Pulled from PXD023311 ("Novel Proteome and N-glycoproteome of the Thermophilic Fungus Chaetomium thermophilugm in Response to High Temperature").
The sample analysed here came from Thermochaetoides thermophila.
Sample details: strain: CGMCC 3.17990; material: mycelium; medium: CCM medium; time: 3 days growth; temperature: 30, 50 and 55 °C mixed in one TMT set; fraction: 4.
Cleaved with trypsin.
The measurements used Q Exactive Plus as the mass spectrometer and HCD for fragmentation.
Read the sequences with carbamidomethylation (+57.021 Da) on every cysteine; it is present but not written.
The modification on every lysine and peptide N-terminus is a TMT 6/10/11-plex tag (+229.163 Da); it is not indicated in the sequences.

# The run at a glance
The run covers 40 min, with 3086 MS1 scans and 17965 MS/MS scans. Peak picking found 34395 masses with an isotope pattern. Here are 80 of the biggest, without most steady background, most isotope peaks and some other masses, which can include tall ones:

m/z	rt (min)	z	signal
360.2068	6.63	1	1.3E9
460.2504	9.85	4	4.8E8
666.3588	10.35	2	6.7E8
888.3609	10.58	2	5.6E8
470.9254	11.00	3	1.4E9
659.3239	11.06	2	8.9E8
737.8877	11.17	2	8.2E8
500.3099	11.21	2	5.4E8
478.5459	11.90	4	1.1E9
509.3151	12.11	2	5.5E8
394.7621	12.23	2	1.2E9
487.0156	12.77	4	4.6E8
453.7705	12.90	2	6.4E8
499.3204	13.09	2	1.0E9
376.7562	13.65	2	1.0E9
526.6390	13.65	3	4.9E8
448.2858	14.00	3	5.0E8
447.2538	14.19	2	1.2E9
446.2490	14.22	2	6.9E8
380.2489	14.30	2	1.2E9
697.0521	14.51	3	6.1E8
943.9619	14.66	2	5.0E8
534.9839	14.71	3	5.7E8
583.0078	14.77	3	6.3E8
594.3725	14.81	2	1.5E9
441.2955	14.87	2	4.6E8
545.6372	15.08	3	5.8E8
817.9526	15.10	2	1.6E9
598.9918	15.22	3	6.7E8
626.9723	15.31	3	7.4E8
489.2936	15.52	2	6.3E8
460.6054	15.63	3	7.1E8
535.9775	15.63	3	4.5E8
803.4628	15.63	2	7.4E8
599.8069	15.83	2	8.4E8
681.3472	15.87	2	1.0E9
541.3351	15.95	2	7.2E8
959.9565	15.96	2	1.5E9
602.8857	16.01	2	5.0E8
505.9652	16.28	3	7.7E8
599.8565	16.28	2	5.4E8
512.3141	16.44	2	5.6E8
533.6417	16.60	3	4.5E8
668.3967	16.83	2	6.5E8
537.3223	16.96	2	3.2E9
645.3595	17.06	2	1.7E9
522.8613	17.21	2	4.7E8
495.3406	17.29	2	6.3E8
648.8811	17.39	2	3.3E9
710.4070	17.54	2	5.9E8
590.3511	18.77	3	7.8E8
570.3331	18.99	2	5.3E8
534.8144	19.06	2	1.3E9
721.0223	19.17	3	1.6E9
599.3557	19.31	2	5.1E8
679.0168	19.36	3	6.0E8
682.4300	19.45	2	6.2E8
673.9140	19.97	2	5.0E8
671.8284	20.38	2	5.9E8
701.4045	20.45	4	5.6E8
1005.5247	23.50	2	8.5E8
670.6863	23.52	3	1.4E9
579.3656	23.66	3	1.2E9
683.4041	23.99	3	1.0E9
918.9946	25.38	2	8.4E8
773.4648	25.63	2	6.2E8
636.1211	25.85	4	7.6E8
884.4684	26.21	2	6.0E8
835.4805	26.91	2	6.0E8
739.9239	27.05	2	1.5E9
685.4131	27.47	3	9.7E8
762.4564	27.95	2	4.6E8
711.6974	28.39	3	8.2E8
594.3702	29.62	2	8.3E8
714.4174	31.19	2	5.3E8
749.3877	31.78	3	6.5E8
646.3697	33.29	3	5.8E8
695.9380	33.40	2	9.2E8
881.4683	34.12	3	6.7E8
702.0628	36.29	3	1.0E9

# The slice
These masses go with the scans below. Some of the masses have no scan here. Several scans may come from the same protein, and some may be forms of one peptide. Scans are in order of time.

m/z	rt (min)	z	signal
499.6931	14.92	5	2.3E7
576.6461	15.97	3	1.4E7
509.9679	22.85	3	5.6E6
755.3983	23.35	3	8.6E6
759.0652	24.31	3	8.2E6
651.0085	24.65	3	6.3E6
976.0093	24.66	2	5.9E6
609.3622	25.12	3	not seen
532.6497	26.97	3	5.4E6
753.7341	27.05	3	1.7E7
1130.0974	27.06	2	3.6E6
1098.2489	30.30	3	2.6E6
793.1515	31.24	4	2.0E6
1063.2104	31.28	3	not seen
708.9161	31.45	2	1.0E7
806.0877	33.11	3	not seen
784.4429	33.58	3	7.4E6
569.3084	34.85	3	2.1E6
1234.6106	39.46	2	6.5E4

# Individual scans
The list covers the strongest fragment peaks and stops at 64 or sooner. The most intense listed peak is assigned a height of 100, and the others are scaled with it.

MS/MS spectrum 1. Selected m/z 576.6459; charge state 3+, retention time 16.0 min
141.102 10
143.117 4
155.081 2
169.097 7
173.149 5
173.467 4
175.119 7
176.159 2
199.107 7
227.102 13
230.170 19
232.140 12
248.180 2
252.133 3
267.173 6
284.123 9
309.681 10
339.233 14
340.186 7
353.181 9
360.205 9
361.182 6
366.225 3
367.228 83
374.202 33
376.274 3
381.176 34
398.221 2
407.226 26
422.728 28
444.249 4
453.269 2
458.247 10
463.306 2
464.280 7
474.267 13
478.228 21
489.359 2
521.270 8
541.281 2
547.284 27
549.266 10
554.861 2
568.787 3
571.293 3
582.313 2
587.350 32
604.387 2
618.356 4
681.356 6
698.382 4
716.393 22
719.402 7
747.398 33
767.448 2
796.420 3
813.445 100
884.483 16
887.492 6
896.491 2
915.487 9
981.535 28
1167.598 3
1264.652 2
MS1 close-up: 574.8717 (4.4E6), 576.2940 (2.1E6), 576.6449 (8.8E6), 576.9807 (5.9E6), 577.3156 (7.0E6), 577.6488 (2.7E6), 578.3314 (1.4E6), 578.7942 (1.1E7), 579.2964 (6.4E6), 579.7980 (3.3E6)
Rank 1: HPPGEPAPELLEGR
How sure: 0.99
Fragment annotation:
mz,ion
813.445,y7
367.228,b1
381.176,internal PPGE
747.398,b5
374.202,b5(2+)
587.350,y5
981.535,y9
422.728,b6(2+)
547.284,y10-NH3(2+)
407.226,y7(2+)
716.393,y6
478.228,internal PPGEP
230.170,intact tag
884.483,y8
339.233,a1
227.102,internal EP
474.267,y4
232.140,y2
549.266,internal PPGEPA
458.247,b7(2+)
309.681,b4(2+)
141.102,internal PA-CO
284.123,internal PGE
915.487,b7
340.186,internal PEL
464.280,b2
199.107,internal EP-CO
169.097,internal PA
719.402,a5
175.119,y1
361.182,y3
887.492,a7
681.356,y13(2+)
698.382,y6-H2O
618.356,b4
796.420,y7-NH3
252.133,internal PPG
571.293,b9(2+)
1167.598,y11
398.221,y7-H2O(2+)
453.269,internal PELL
155.081,internal PG
582.313,internal PELLE
1264.652,y12

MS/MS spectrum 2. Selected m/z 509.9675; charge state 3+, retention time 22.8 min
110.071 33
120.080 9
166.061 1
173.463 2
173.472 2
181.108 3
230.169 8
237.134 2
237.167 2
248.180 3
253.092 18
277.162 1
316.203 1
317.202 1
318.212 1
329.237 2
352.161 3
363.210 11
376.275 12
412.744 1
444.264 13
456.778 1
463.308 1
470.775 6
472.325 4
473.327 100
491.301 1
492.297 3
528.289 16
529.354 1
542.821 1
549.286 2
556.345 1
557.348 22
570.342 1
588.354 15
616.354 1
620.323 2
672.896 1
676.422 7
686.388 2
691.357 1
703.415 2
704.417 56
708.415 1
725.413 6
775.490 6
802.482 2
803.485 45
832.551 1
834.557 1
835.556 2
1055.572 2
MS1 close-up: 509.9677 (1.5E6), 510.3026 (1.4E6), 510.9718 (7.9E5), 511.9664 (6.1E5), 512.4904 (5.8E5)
Rank 1: VDLFVHDPK
How sure: 0.99
Fragment annotation:
mz,ion
473.327,y2
704.417,b4
803.485,b5
110.071,H immonium
557.348,b3
253.092,internal HD
528.289,b7(2+)
588.354,y3
444.264,b2
376.275,y1
363.210,y4(2+)
120.080,F immonium
230.169,intact tag
676.422,a4
470.775,b6(2+)
775.490,a5
725.413,y4
352.161,internal VHD
1055.572,b7
329.237,b1
237.167,y2(2+)
237.134,internal VH
412.744,y5(2+)
529.354,a3
542.821,y7(2+)
570.342,y3-H2O

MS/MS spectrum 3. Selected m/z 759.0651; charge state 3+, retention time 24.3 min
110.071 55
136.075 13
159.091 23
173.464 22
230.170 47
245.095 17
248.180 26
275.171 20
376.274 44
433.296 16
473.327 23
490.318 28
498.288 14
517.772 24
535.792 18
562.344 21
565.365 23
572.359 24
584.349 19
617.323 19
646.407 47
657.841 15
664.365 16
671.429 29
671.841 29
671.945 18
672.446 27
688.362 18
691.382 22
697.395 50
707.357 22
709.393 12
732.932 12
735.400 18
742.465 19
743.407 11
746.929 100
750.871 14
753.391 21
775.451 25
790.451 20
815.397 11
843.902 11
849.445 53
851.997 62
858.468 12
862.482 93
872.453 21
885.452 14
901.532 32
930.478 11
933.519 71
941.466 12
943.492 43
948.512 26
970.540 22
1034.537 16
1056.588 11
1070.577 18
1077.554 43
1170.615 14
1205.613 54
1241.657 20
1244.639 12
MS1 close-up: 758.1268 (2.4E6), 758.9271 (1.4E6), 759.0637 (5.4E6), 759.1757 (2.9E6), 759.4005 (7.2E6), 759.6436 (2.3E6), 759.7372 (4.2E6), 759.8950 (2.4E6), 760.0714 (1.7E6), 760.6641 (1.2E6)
Rank 1: LGDEVEAIGGAPM(+15.99)VEEGK
How sure: 0.99
Fragment annotation:
mz,ion
230.170,intact tag
376.274,y1
943.492,b7
517.772,y7(2+)
691.382,y4
970.540,y7-CH4SO
872.453,b6
753.391,precursor-NH3(3+)
562.344,y3
1241.657,b11
790.451,y5
433.296,y2
1034.537,y7
657.841,y11-H2O(2+)
1170.615,b10
743.407,b5

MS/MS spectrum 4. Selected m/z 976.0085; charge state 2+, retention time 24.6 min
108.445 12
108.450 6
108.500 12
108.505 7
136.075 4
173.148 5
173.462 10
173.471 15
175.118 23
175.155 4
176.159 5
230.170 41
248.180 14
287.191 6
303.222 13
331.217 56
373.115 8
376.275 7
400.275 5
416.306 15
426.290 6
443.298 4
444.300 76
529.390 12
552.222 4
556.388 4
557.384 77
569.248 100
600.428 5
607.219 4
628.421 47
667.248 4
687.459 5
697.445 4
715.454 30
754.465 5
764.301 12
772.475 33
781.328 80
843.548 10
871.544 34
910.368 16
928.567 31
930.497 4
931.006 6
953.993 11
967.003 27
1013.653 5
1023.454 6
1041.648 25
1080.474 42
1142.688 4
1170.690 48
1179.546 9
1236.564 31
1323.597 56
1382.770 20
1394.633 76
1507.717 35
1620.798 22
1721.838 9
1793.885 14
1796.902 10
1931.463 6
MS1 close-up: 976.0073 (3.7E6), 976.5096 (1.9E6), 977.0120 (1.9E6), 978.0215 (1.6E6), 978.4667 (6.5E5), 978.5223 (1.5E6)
Rank 1: TLIASGVGIEPDCYAR
How sure: 0.99
Fragment annotation:
mz,ion
569.248,y4
781.328,y6
557.384,b3
1394.633,y13
444.300,b2
331.217,b1
1323.597,y12
1170.690,b10
628.421,b4
1080.474,y9
230.170,intact tag
1507.717,y14
871.544,b7
772.475,b6
1236.564,y11
928.567,b8
715.454,b5
967.003,precursor-H2O(2+)
1041.648,b9
175.118,y1
1620.798,y15
1382.770,b12
910.368,y7
416.306,a2
303.222,a1
529.390,a3
764.301,y6-NH3
843.548,a7
1179.546,y10
373.115,internal PDC
426.290,b2-H2O
1023.454,y8
754.465,b6-H2O
1013.653,a9
687.459,a5
600.428,a4
1142.688,a10
136.075,Y immonium
552.222,y4-NH3
667.248,y5-NH3
607.219,internal PDCYA
697.445,b5-H2O

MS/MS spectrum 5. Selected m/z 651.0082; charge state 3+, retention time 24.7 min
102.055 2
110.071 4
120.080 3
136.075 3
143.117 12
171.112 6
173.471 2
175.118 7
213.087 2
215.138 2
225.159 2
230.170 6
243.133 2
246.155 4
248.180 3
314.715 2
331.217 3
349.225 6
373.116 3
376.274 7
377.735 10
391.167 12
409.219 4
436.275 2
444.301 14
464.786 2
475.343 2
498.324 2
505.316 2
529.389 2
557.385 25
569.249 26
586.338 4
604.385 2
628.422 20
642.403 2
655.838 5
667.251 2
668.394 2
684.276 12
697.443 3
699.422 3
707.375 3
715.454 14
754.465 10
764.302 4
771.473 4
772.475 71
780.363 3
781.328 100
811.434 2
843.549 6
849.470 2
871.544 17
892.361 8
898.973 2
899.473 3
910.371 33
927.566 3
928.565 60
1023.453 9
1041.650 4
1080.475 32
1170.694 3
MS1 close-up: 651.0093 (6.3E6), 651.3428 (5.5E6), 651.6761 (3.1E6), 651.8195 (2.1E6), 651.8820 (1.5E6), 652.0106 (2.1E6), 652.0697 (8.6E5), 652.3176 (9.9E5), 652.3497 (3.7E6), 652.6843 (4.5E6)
Same neutral mass as scan 4, at another charge and at about the same time. The peaks in common include that scan's b9, b10, y1, y4, y6, y7, y8 and y9.
Rank 1: TLIASGVGIEPDCYAR
How sure: 0.99
Fragment annotation:
mz,ion
781.328,y6
772.475,b6
928.565,b8
910.371,y7
1080.475,y9
569.249,y4
557.385,b3
628.422,b4
871.544,b7
715.454,b5
444.301,b2
684.276,y5
143.117,internal GI-CO
391.167,y6(2+)
754.465,b6-H2O
1023.453,y8
892.361,y7-H2O
175.118,y1
171.112,internal GI
230.170,intact tag
843.549,a7
1041.650,b9
246.155,y2
409.219,y3
764.302,y6-NH3
136.075,Y immonium
373.116,internal PDC
331.217,b1
1170.694,b10
697.443,b5-H2O
213.087,internal PD
529.389,a3
667.251,y5-NH3
102.055,E immonium
215.138,internal IE-CO
243.133,internal IE

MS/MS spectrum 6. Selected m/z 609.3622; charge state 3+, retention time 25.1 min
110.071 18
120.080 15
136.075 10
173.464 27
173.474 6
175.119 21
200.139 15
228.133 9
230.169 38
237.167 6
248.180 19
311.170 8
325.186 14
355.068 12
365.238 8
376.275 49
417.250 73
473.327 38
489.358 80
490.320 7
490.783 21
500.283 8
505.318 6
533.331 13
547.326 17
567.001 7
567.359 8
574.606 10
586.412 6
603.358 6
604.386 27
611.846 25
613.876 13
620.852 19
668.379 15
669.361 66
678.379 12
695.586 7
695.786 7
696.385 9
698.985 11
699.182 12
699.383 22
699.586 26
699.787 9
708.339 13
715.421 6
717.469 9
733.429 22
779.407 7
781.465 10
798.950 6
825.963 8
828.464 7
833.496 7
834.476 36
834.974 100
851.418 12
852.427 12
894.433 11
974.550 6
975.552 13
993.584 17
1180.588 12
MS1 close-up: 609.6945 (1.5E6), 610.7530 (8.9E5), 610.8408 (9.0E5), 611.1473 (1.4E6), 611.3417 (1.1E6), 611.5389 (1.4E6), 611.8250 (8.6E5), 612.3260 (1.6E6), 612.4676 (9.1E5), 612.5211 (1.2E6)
Rank 1: MKDFIEN(+0.98)LK
How sure: 0.99
Fragment annotation:
mz,ion
489.358,y2
417.250,b3(2+)
669.361,b7(2+)
376.275,y1
230.169,intact tag
604.386,y3
611.846,b6(2+)
733.429,y4
490.783,b4(2+)
993.584,y6
547.326,b5(2+)
120.080,F immonium
833.496,b3
715.421,y4-H2O
603.358,precursor-H2O(3+)

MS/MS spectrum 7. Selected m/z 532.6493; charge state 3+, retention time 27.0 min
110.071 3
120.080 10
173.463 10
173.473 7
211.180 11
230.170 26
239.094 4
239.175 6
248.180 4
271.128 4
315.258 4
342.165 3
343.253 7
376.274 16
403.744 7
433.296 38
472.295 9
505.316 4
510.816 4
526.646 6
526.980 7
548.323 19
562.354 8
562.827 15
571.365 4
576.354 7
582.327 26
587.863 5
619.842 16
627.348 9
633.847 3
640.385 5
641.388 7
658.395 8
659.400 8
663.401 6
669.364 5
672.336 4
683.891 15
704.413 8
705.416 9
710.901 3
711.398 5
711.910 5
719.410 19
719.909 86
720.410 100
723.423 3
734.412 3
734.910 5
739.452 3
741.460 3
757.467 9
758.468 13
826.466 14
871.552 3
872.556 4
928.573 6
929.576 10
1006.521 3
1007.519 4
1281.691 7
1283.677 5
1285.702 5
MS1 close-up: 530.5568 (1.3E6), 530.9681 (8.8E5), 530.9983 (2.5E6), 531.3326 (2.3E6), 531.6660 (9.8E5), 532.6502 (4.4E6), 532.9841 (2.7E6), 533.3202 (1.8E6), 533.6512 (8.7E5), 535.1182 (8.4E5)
Rank 1: no confident match

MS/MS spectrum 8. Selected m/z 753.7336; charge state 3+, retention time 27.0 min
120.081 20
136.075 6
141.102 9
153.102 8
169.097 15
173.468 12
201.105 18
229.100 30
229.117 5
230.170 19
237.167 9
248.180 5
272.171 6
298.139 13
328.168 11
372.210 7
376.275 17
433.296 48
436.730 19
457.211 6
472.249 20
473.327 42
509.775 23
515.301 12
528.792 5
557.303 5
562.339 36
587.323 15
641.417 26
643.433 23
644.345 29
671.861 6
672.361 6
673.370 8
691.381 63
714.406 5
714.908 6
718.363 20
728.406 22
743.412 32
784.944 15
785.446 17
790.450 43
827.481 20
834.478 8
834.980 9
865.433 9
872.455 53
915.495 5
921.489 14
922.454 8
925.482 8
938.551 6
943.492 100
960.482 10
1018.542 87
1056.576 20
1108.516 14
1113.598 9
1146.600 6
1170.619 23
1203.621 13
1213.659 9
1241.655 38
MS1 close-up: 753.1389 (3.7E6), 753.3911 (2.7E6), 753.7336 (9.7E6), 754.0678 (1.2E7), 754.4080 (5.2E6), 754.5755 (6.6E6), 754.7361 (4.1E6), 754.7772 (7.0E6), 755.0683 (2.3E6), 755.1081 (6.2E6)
Relative to scan 3, the neutral mass is about 15.99 Da lighter. The peaks in common include that scan's b7, b10, b11, y1, y2, y3, y4 and y5. Shifted by that mass, divided by the ion's charge: that scan's y7 to 1018.542, y7(2+) to 509.775.
Rank 1: LGDEVEAIGGAPMVEEGK
How sure: 0.99
Fragment annotation:
mz,ion
943.492,b7
1018.542,y7
691.381,y4
872.455,b6
433.296,y2
790.450,y5
1241.655,b11
562.339,y3
743.412,b5
229.100,internal PM
644.345,b4
1170.619,b10
509.775,y7(2+)
1056.576,b8
230.170,intact tag
201.105,internal PM-CO
376.275,y1
169.097,internal AP
921.489,y6
1203.621,y10
515.301,b3
328.168,internal PMV
141.102,internal AP-CO
1113.598,b9
1213.659,a11
925.482,b7-H2O
673.370,y4-H2O
457.211,internal PMVE
1146.600,y9
915.495,a7
229.117,internal EV

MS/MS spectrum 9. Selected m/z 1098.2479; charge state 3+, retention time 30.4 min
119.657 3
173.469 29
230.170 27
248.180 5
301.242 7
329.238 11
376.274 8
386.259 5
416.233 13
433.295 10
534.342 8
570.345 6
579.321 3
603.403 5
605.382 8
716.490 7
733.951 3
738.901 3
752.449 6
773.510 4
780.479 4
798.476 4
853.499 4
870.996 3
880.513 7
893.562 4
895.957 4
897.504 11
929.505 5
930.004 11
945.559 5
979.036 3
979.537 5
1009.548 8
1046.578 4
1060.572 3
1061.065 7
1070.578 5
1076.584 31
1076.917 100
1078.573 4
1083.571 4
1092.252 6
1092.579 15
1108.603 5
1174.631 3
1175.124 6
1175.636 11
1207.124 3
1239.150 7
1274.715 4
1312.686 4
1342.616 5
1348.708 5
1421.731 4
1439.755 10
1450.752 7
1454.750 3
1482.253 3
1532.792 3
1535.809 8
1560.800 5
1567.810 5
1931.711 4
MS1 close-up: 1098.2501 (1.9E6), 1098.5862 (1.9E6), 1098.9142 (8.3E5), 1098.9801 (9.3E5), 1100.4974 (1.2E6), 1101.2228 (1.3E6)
Rank 1: VGPSPLLSKEEM(+15.99)DYYVEQFATGK at M+1
How sure: 0.99
Fragment annotation:
mz,ion
1076.917,precursor-CH4SO(3+) isotope
1076.584,precursor-CH4SO(3+)
230.170,intact tag
1092.579,precursor-NH3(3+) isotope
329.238,b1
930.004,b13(2+) isotope
433.295,y2
605.382,y4
534.342,y3
376.274,y1
1009.548,y7
880.513,y6
301.242,a1
752.449,y5
570.345,b4
1092.252,precursor-NH3(3+)
386.259,b2
929.505,b13(2+)
1083.571,b15-H2O(2+)
798.476,b11(2+)
893.562,b7
780.479,b6
733.951,b10(2+)
1482.253,y22(2+)

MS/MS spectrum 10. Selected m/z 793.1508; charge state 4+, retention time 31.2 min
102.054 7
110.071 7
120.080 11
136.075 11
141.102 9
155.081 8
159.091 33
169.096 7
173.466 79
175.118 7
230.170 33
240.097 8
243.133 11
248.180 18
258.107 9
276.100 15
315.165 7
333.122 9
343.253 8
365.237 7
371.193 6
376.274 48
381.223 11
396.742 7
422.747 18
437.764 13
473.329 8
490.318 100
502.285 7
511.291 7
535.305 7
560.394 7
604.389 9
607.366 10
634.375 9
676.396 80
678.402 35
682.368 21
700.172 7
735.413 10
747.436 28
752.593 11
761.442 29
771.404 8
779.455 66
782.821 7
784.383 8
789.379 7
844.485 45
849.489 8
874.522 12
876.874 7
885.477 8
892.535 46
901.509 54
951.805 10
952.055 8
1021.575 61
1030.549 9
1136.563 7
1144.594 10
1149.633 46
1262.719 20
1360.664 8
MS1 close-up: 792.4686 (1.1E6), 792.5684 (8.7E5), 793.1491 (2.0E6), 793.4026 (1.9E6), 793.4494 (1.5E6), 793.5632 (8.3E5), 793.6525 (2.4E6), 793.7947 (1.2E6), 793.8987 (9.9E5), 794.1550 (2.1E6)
Rank 1: LTYATLEQINSMNTTDNEGPAWNK
How sure: 0.99
Fragment annotation:
mz,ion
490.318,y2
676.396,y3
779.455,b5
1021.575,b7
901.509,y6
376.274,y1
1149.633,b8
892.535,b6
844.485,y5
678.402,b4
230.170,intact tag
159.091,W immonium
761.442,b5-H2O
747.436,y4
1262.719,b9
422.747,y5(2+)
874.522,b6-H2O
243.133,internal LE
136.075,Y immonium
607.366,b3
1144.594,y8
141.102,internal PA-CO
258.107,internal EQ
333.122,internal NSM
1030.549,y7
155.081,internal GP
343.253,b1
240.097,internal EQ-H2O
1360.664,y10
102.054,E immonium
169.096,internal PA
315.165,internal INS
371.193,internal LEQ

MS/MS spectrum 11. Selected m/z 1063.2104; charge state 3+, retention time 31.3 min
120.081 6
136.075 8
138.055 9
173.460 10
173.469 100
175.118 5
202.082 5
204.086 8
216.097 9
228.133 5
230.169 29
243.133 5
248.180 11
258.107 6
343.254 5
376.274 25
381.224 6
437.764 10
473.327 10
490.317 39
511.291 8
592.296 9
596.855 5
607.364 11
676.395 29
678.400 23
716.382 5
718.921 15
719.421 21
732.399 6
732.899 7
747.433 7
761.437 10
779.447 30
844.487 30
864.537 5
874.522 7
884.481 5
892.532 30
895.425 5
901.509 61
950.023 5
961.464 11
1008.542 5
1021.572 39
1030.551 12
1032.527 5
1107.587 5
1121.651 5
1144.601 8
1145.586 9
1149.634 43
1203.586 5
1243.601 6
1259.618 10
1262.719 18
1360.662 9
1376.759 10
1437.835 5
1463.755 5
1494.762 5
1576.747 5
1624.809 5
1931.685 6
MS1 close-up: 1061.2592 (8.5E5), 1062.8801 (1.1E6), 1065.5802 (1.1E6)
Rank 1: LTYATLEQINSM(+15.99)NTTDNEGPAWNK at M+2
How sure: 0.75
Could also be: LTYATLEQINSM(+15.99)N(+0.98)TTDNEGPAWNK at M+1, 0.15
Deamidation and a 13C precursor both add about 1 Da.
Fragment annotation (top candidate):
mz,ion
901.509,y6
1149.634,b8
1021.572,b7
490.317,y2
844.487,y5
779.447,b5
892.532,b6
676.395,y3
230.169,intact tag
376.274,y1
678.400,b4
1262.719,b9
1030.551,y7
607.364,b3
761.437,b5-H2O
1259.618,y9
1376.759,b10
1360.662,y10
216.097,internal NT
1144.601,y8
136.075,Y immonium
747.433,y4
874.522,b6-H2O
258.107,internal EQ
228.133,internal IN
243.133,internal LE
884.481,y6-NH3
343.254,b1
202.082,internal NS
864.537,a6

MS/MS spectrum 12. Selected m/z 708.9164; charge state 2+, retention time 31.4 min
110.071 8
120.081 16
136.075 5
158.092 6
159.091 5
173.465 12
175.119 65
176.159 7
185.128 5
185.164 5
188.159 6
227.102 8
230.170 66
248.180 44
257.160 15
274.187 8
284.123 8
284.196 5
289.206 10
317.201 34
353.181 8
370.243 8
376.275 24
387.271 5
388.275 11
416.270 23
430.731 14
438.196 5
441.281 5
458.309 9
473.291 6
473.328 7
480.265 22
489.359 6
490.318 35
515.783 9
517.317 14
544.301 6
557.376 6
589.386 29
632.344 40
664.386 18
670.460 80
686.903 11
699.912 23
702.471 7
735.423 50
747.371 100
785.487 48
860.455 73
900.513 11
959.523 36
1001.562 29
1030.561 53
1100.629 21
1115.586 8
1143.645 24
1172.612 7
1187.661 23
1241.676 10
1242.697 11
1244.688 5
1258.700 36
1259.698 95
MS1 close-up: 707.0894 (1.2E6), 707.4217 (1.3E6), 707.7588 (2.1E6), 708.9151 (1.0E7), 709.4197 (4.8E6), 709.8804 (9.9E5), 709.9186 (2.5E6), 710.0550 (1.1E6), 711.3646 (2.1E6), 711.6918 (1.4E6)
Rank 1: SVTN(+0.98)DLVALVR
How sure: 0.99
Fragment annotation:
mz,ion
747.371,b5
670.460,y6
860.455,b6
230.170,intact tag
175.119,y1
1030.561,b8
785.487,y7
632.344,b4
959.523,b7
317.201,b1
1001.562,y9
1143.645,b9
699.912,precursor-H2O(2+)
416.270,b2
1100.629,y10
257.160,y2-NH3
517.317,b3
388.275,a2
900.513,y8
289.206,a1
458.309,y4
274.187,y2
370.243,y3-NH3
158.092,y1-NH3
557.376,y5
284.196,internal LVA
441.281,y4-NH3
387.271,y3
185.128,internal AL

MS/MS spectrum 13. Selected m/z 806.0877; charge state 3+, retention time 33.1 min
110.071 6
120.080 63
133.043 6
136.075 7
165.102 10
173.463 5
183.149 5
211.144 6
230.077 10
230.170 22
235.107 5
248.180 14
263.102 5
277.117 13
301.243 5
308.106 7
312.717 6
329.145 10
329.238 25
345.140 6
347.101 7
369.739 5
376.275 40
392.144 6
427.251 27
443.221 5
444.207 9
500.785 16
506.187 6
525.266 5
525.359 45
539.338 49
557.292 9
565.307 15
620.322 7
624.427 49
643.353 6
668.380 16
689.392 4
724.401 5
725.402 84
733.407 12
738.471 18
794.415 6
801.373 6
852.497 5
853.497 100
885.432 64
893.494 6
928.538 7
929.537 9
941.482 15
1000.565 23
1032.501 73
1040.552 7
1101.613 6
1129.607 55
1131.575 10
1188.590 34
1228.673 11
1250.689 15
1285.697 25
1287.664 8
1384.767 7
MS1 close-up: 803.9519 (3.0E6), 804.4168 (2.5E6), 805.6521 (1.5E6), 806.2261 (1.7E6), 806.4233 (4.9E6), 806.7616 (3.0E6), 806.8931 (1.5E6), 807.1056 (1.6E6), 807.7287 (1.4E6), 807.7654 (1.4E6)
Rank 1: VPVVNDFEVGVFCGEYK
How sure: 0.99
Fragment annotation:
mz,ion
853.497,b6
725.402,y4
1032.501,y6
885.432,y5
120.080,F immonium
1129.607,b8
539.338,y2
624.427,b4
525.359,b3
376.275,y1
1188.590,y8
1285.697,b10
329.238,b1
1000.565,b7
230.170,intact tag
738.471,b5
668.380,y3
277.117,internal FE
1228.673,b9
230.077,internal ND
329.145,internal VND
1131.575,y7
1287.664,y9
1384.767,b11
308.106,internal FC
136.075,Y immonium
347.101,internal CGE
392.144,internal DFE
1101.613,a8
133.043,C(cam) immonium
506.187,internal NDFE
263.102,internal DF
235.107,internal DF-CO
443.221,y5(2+)
301.243,a1
525.266,internal PVVND

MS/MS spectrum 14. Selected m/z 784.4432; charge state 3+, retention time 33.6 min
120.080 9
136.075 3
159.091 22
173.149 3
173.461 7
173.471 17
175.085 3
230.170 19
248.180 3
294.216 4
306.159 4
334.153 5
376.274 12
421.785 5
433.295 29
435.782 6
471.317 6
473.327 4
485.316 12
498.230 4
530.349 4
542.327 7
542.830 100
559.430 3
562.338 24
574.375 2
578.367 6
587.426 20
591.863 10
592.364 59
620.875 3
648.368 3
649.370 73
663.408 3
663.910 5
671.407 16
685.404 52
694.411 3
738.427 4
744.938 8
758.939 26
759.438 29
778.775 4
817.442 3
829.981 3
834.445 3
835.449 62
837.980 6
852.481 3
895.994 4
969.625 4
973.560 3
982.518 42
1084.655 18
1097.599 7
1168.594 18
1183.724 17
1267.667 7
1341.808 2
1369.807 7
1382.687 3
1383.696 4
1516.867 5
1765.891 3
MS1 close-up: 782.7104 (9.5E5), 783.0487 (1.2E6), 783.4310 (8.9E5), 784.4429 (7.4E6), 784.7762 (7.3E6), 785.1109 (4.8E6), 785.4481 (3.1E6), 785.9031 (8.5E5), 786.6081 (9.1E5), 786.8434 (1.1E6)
Rank 1: KPWVDVWFWSEGK
How sure: 0.99
Fragment annotation:
mz,ion
542.830,b5(2+)
649.370,y4
835.449,y5
592.364,b6(2+)
685.404,b7(2+)
982.518,y6
433.295,y2
759.438,b8(2+) isotope
758.939,b8(2+)
562.338,y3
159.091,W immonium
587.426,b1
230.170,intact tag
1168.594,y7
1084.655,b5
1183.724,b6
485.316,b4(2+)
376.274,y1
120.080,F immonium
1267.667,y8
1369.807,b7
435.782,b3(2+)
334.153,internal WF
1516.867,b8
306.159,internal WF-CO
294.216,b1(2+)
969.625,b4
1383.696,y9 isotope
498.230,internal PWVD
559.430,a1
817.442,y5-H2O
1382.687,y9
1341.808,a7

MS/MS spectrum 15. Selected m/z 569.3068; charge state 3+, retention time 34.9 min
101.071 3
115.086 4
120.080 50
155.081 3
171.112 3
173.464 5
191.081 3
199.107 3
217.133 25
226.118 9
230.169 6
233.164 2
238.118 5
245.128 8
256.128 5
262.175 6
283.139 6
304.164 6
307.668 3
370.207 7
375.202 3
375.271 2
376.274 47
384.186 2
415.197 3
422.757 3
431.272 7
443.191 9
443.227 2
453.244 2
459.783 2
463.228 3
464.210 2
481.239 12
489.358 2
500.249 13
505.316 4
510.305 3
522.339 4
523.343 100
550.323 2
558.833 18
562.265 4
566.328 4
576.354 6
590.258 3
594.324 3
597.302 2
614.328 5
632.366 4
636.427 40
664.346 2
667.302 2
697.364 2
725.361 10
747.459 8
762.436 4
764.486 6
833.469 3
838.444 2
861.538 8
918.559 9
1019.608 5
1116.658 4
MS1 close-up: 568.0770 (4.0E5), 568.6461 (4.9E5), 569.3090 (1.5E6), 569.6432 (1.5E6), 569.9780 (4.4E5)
Rank 1: unassigned

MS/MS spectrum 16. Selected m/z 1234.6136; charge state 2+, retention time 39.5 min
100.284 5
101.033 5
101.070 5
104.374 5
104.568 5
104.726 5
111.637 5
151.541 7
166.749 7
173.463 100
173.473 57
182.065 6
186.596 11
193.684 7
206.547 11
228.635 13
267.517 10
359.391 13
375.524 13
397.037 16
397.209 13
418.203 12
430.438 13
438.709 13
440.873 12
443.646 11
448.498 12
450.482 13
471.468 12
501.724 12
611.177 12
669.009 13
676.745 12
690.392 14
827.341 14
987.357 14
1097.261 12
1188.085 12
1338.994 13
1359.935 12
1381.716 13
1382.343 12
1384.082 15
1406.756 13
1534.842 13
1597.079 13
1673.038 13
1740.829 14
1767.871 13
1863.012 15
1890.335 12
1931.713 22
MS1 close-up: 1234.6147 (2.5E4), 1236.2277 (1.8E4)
Rank 1: no peptide assigned

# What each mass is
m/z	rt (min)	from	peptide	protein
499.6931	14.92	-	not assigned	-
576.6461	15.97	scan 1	HPPGEPAPELLEGR	ethanolamine-phosphate cytidylyltransferase (G0SEA4)
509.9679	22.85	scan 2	VDLFVHDPK	Putative 40S ribosomal protein (G0S2Y0)
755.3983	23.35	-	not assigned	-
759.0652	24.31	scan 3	LGDEVEAIGGAPM(+15.99)VEEGK	Putative 40S ribosomal protein (G0S2Y0)
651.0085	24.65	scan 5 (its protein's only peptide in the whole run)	TLIASGVGIEPDCYAR	Chitin synthase export chaperone (G0SFU4) (rests on one peptide)
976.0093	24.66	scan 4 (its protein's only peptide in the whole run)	TLIASGVGIEPDCYAR	Chitin synthase export chaperone (G0SFU4) (rests on one peptide)
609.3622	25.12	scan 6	MKDFIEN(+0.98)LK	AB hydrolase-1 domain-containing protein (G0S5L4)
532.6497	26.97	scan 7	not assigned	-
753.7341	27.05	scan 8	LGDEVEAIGGAPMVEEGK	Putative 40S ribosomal protein (G0S2Y0)
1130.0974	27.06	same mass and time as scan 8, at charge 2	LGDEVEAIGGAPMVEEGK	Putative 40S ribosomal protein (G0S2Y0)
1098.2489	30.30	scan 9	VGPSPLLSKEEM(+15.99)DYYVEQFATGK at M+1	AB hydrolase-1 domain-containing protein (G0S5L4)
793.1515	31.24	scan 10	LTYATLEQINSMNTTDNEGPAWNK	Putative 40S ribosomal protein (G0S2Y0)
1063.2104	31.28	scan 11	LTYATLEQINSM(+15.99)NTTDNEGPAWNK at M+2 (uncertain)	Putative 40S ribosomal protein (G0S2Y0)
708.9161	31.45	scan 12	SVTN(+0.98)DLVALVR	AB hydrolase-1 domain-containing protein (G0S5L4)
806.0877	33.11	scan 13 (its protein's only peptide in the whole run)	VPVVNDFEVGVFCGEYK	Amidophosphoribosyltransferase (G0SE51) (rests on one peptide)
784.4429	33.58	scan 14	KPWVDVWFWSEGK	ethanolamine-phosphate cytidylyltransferase (G0SEA4)
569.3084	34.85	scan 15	not assigned	-
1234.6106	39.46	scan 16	not assigned	-

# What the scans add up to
- Scans 1 and 14: 2 peptides of ethanolamine-phosphate cytidylyltransferase (CTHT_0063050, G0SEA4, Chaetomium thermophilum). These scans cover residues 7-20 and 199-211 of its 424 residues.
- Scans 2, 3, 8, 10 and 11: 3 peptides of Putative 40S ribosomal protein (CTHT_0018890, G0S2Y0, Chaetomium thermophilum). These scans cover residues 368-391, 495-512 and 552-560 of its 1118 residues.
- Scans 6, 9 and 12: 3 peptides of AB hydrolase-1 domain-containing protein (CTHT_0024670, G0S5L4, Chaetomium thermophilum). These scans cover residues 159-169, 304-326 and 380-388 of its 428 residues.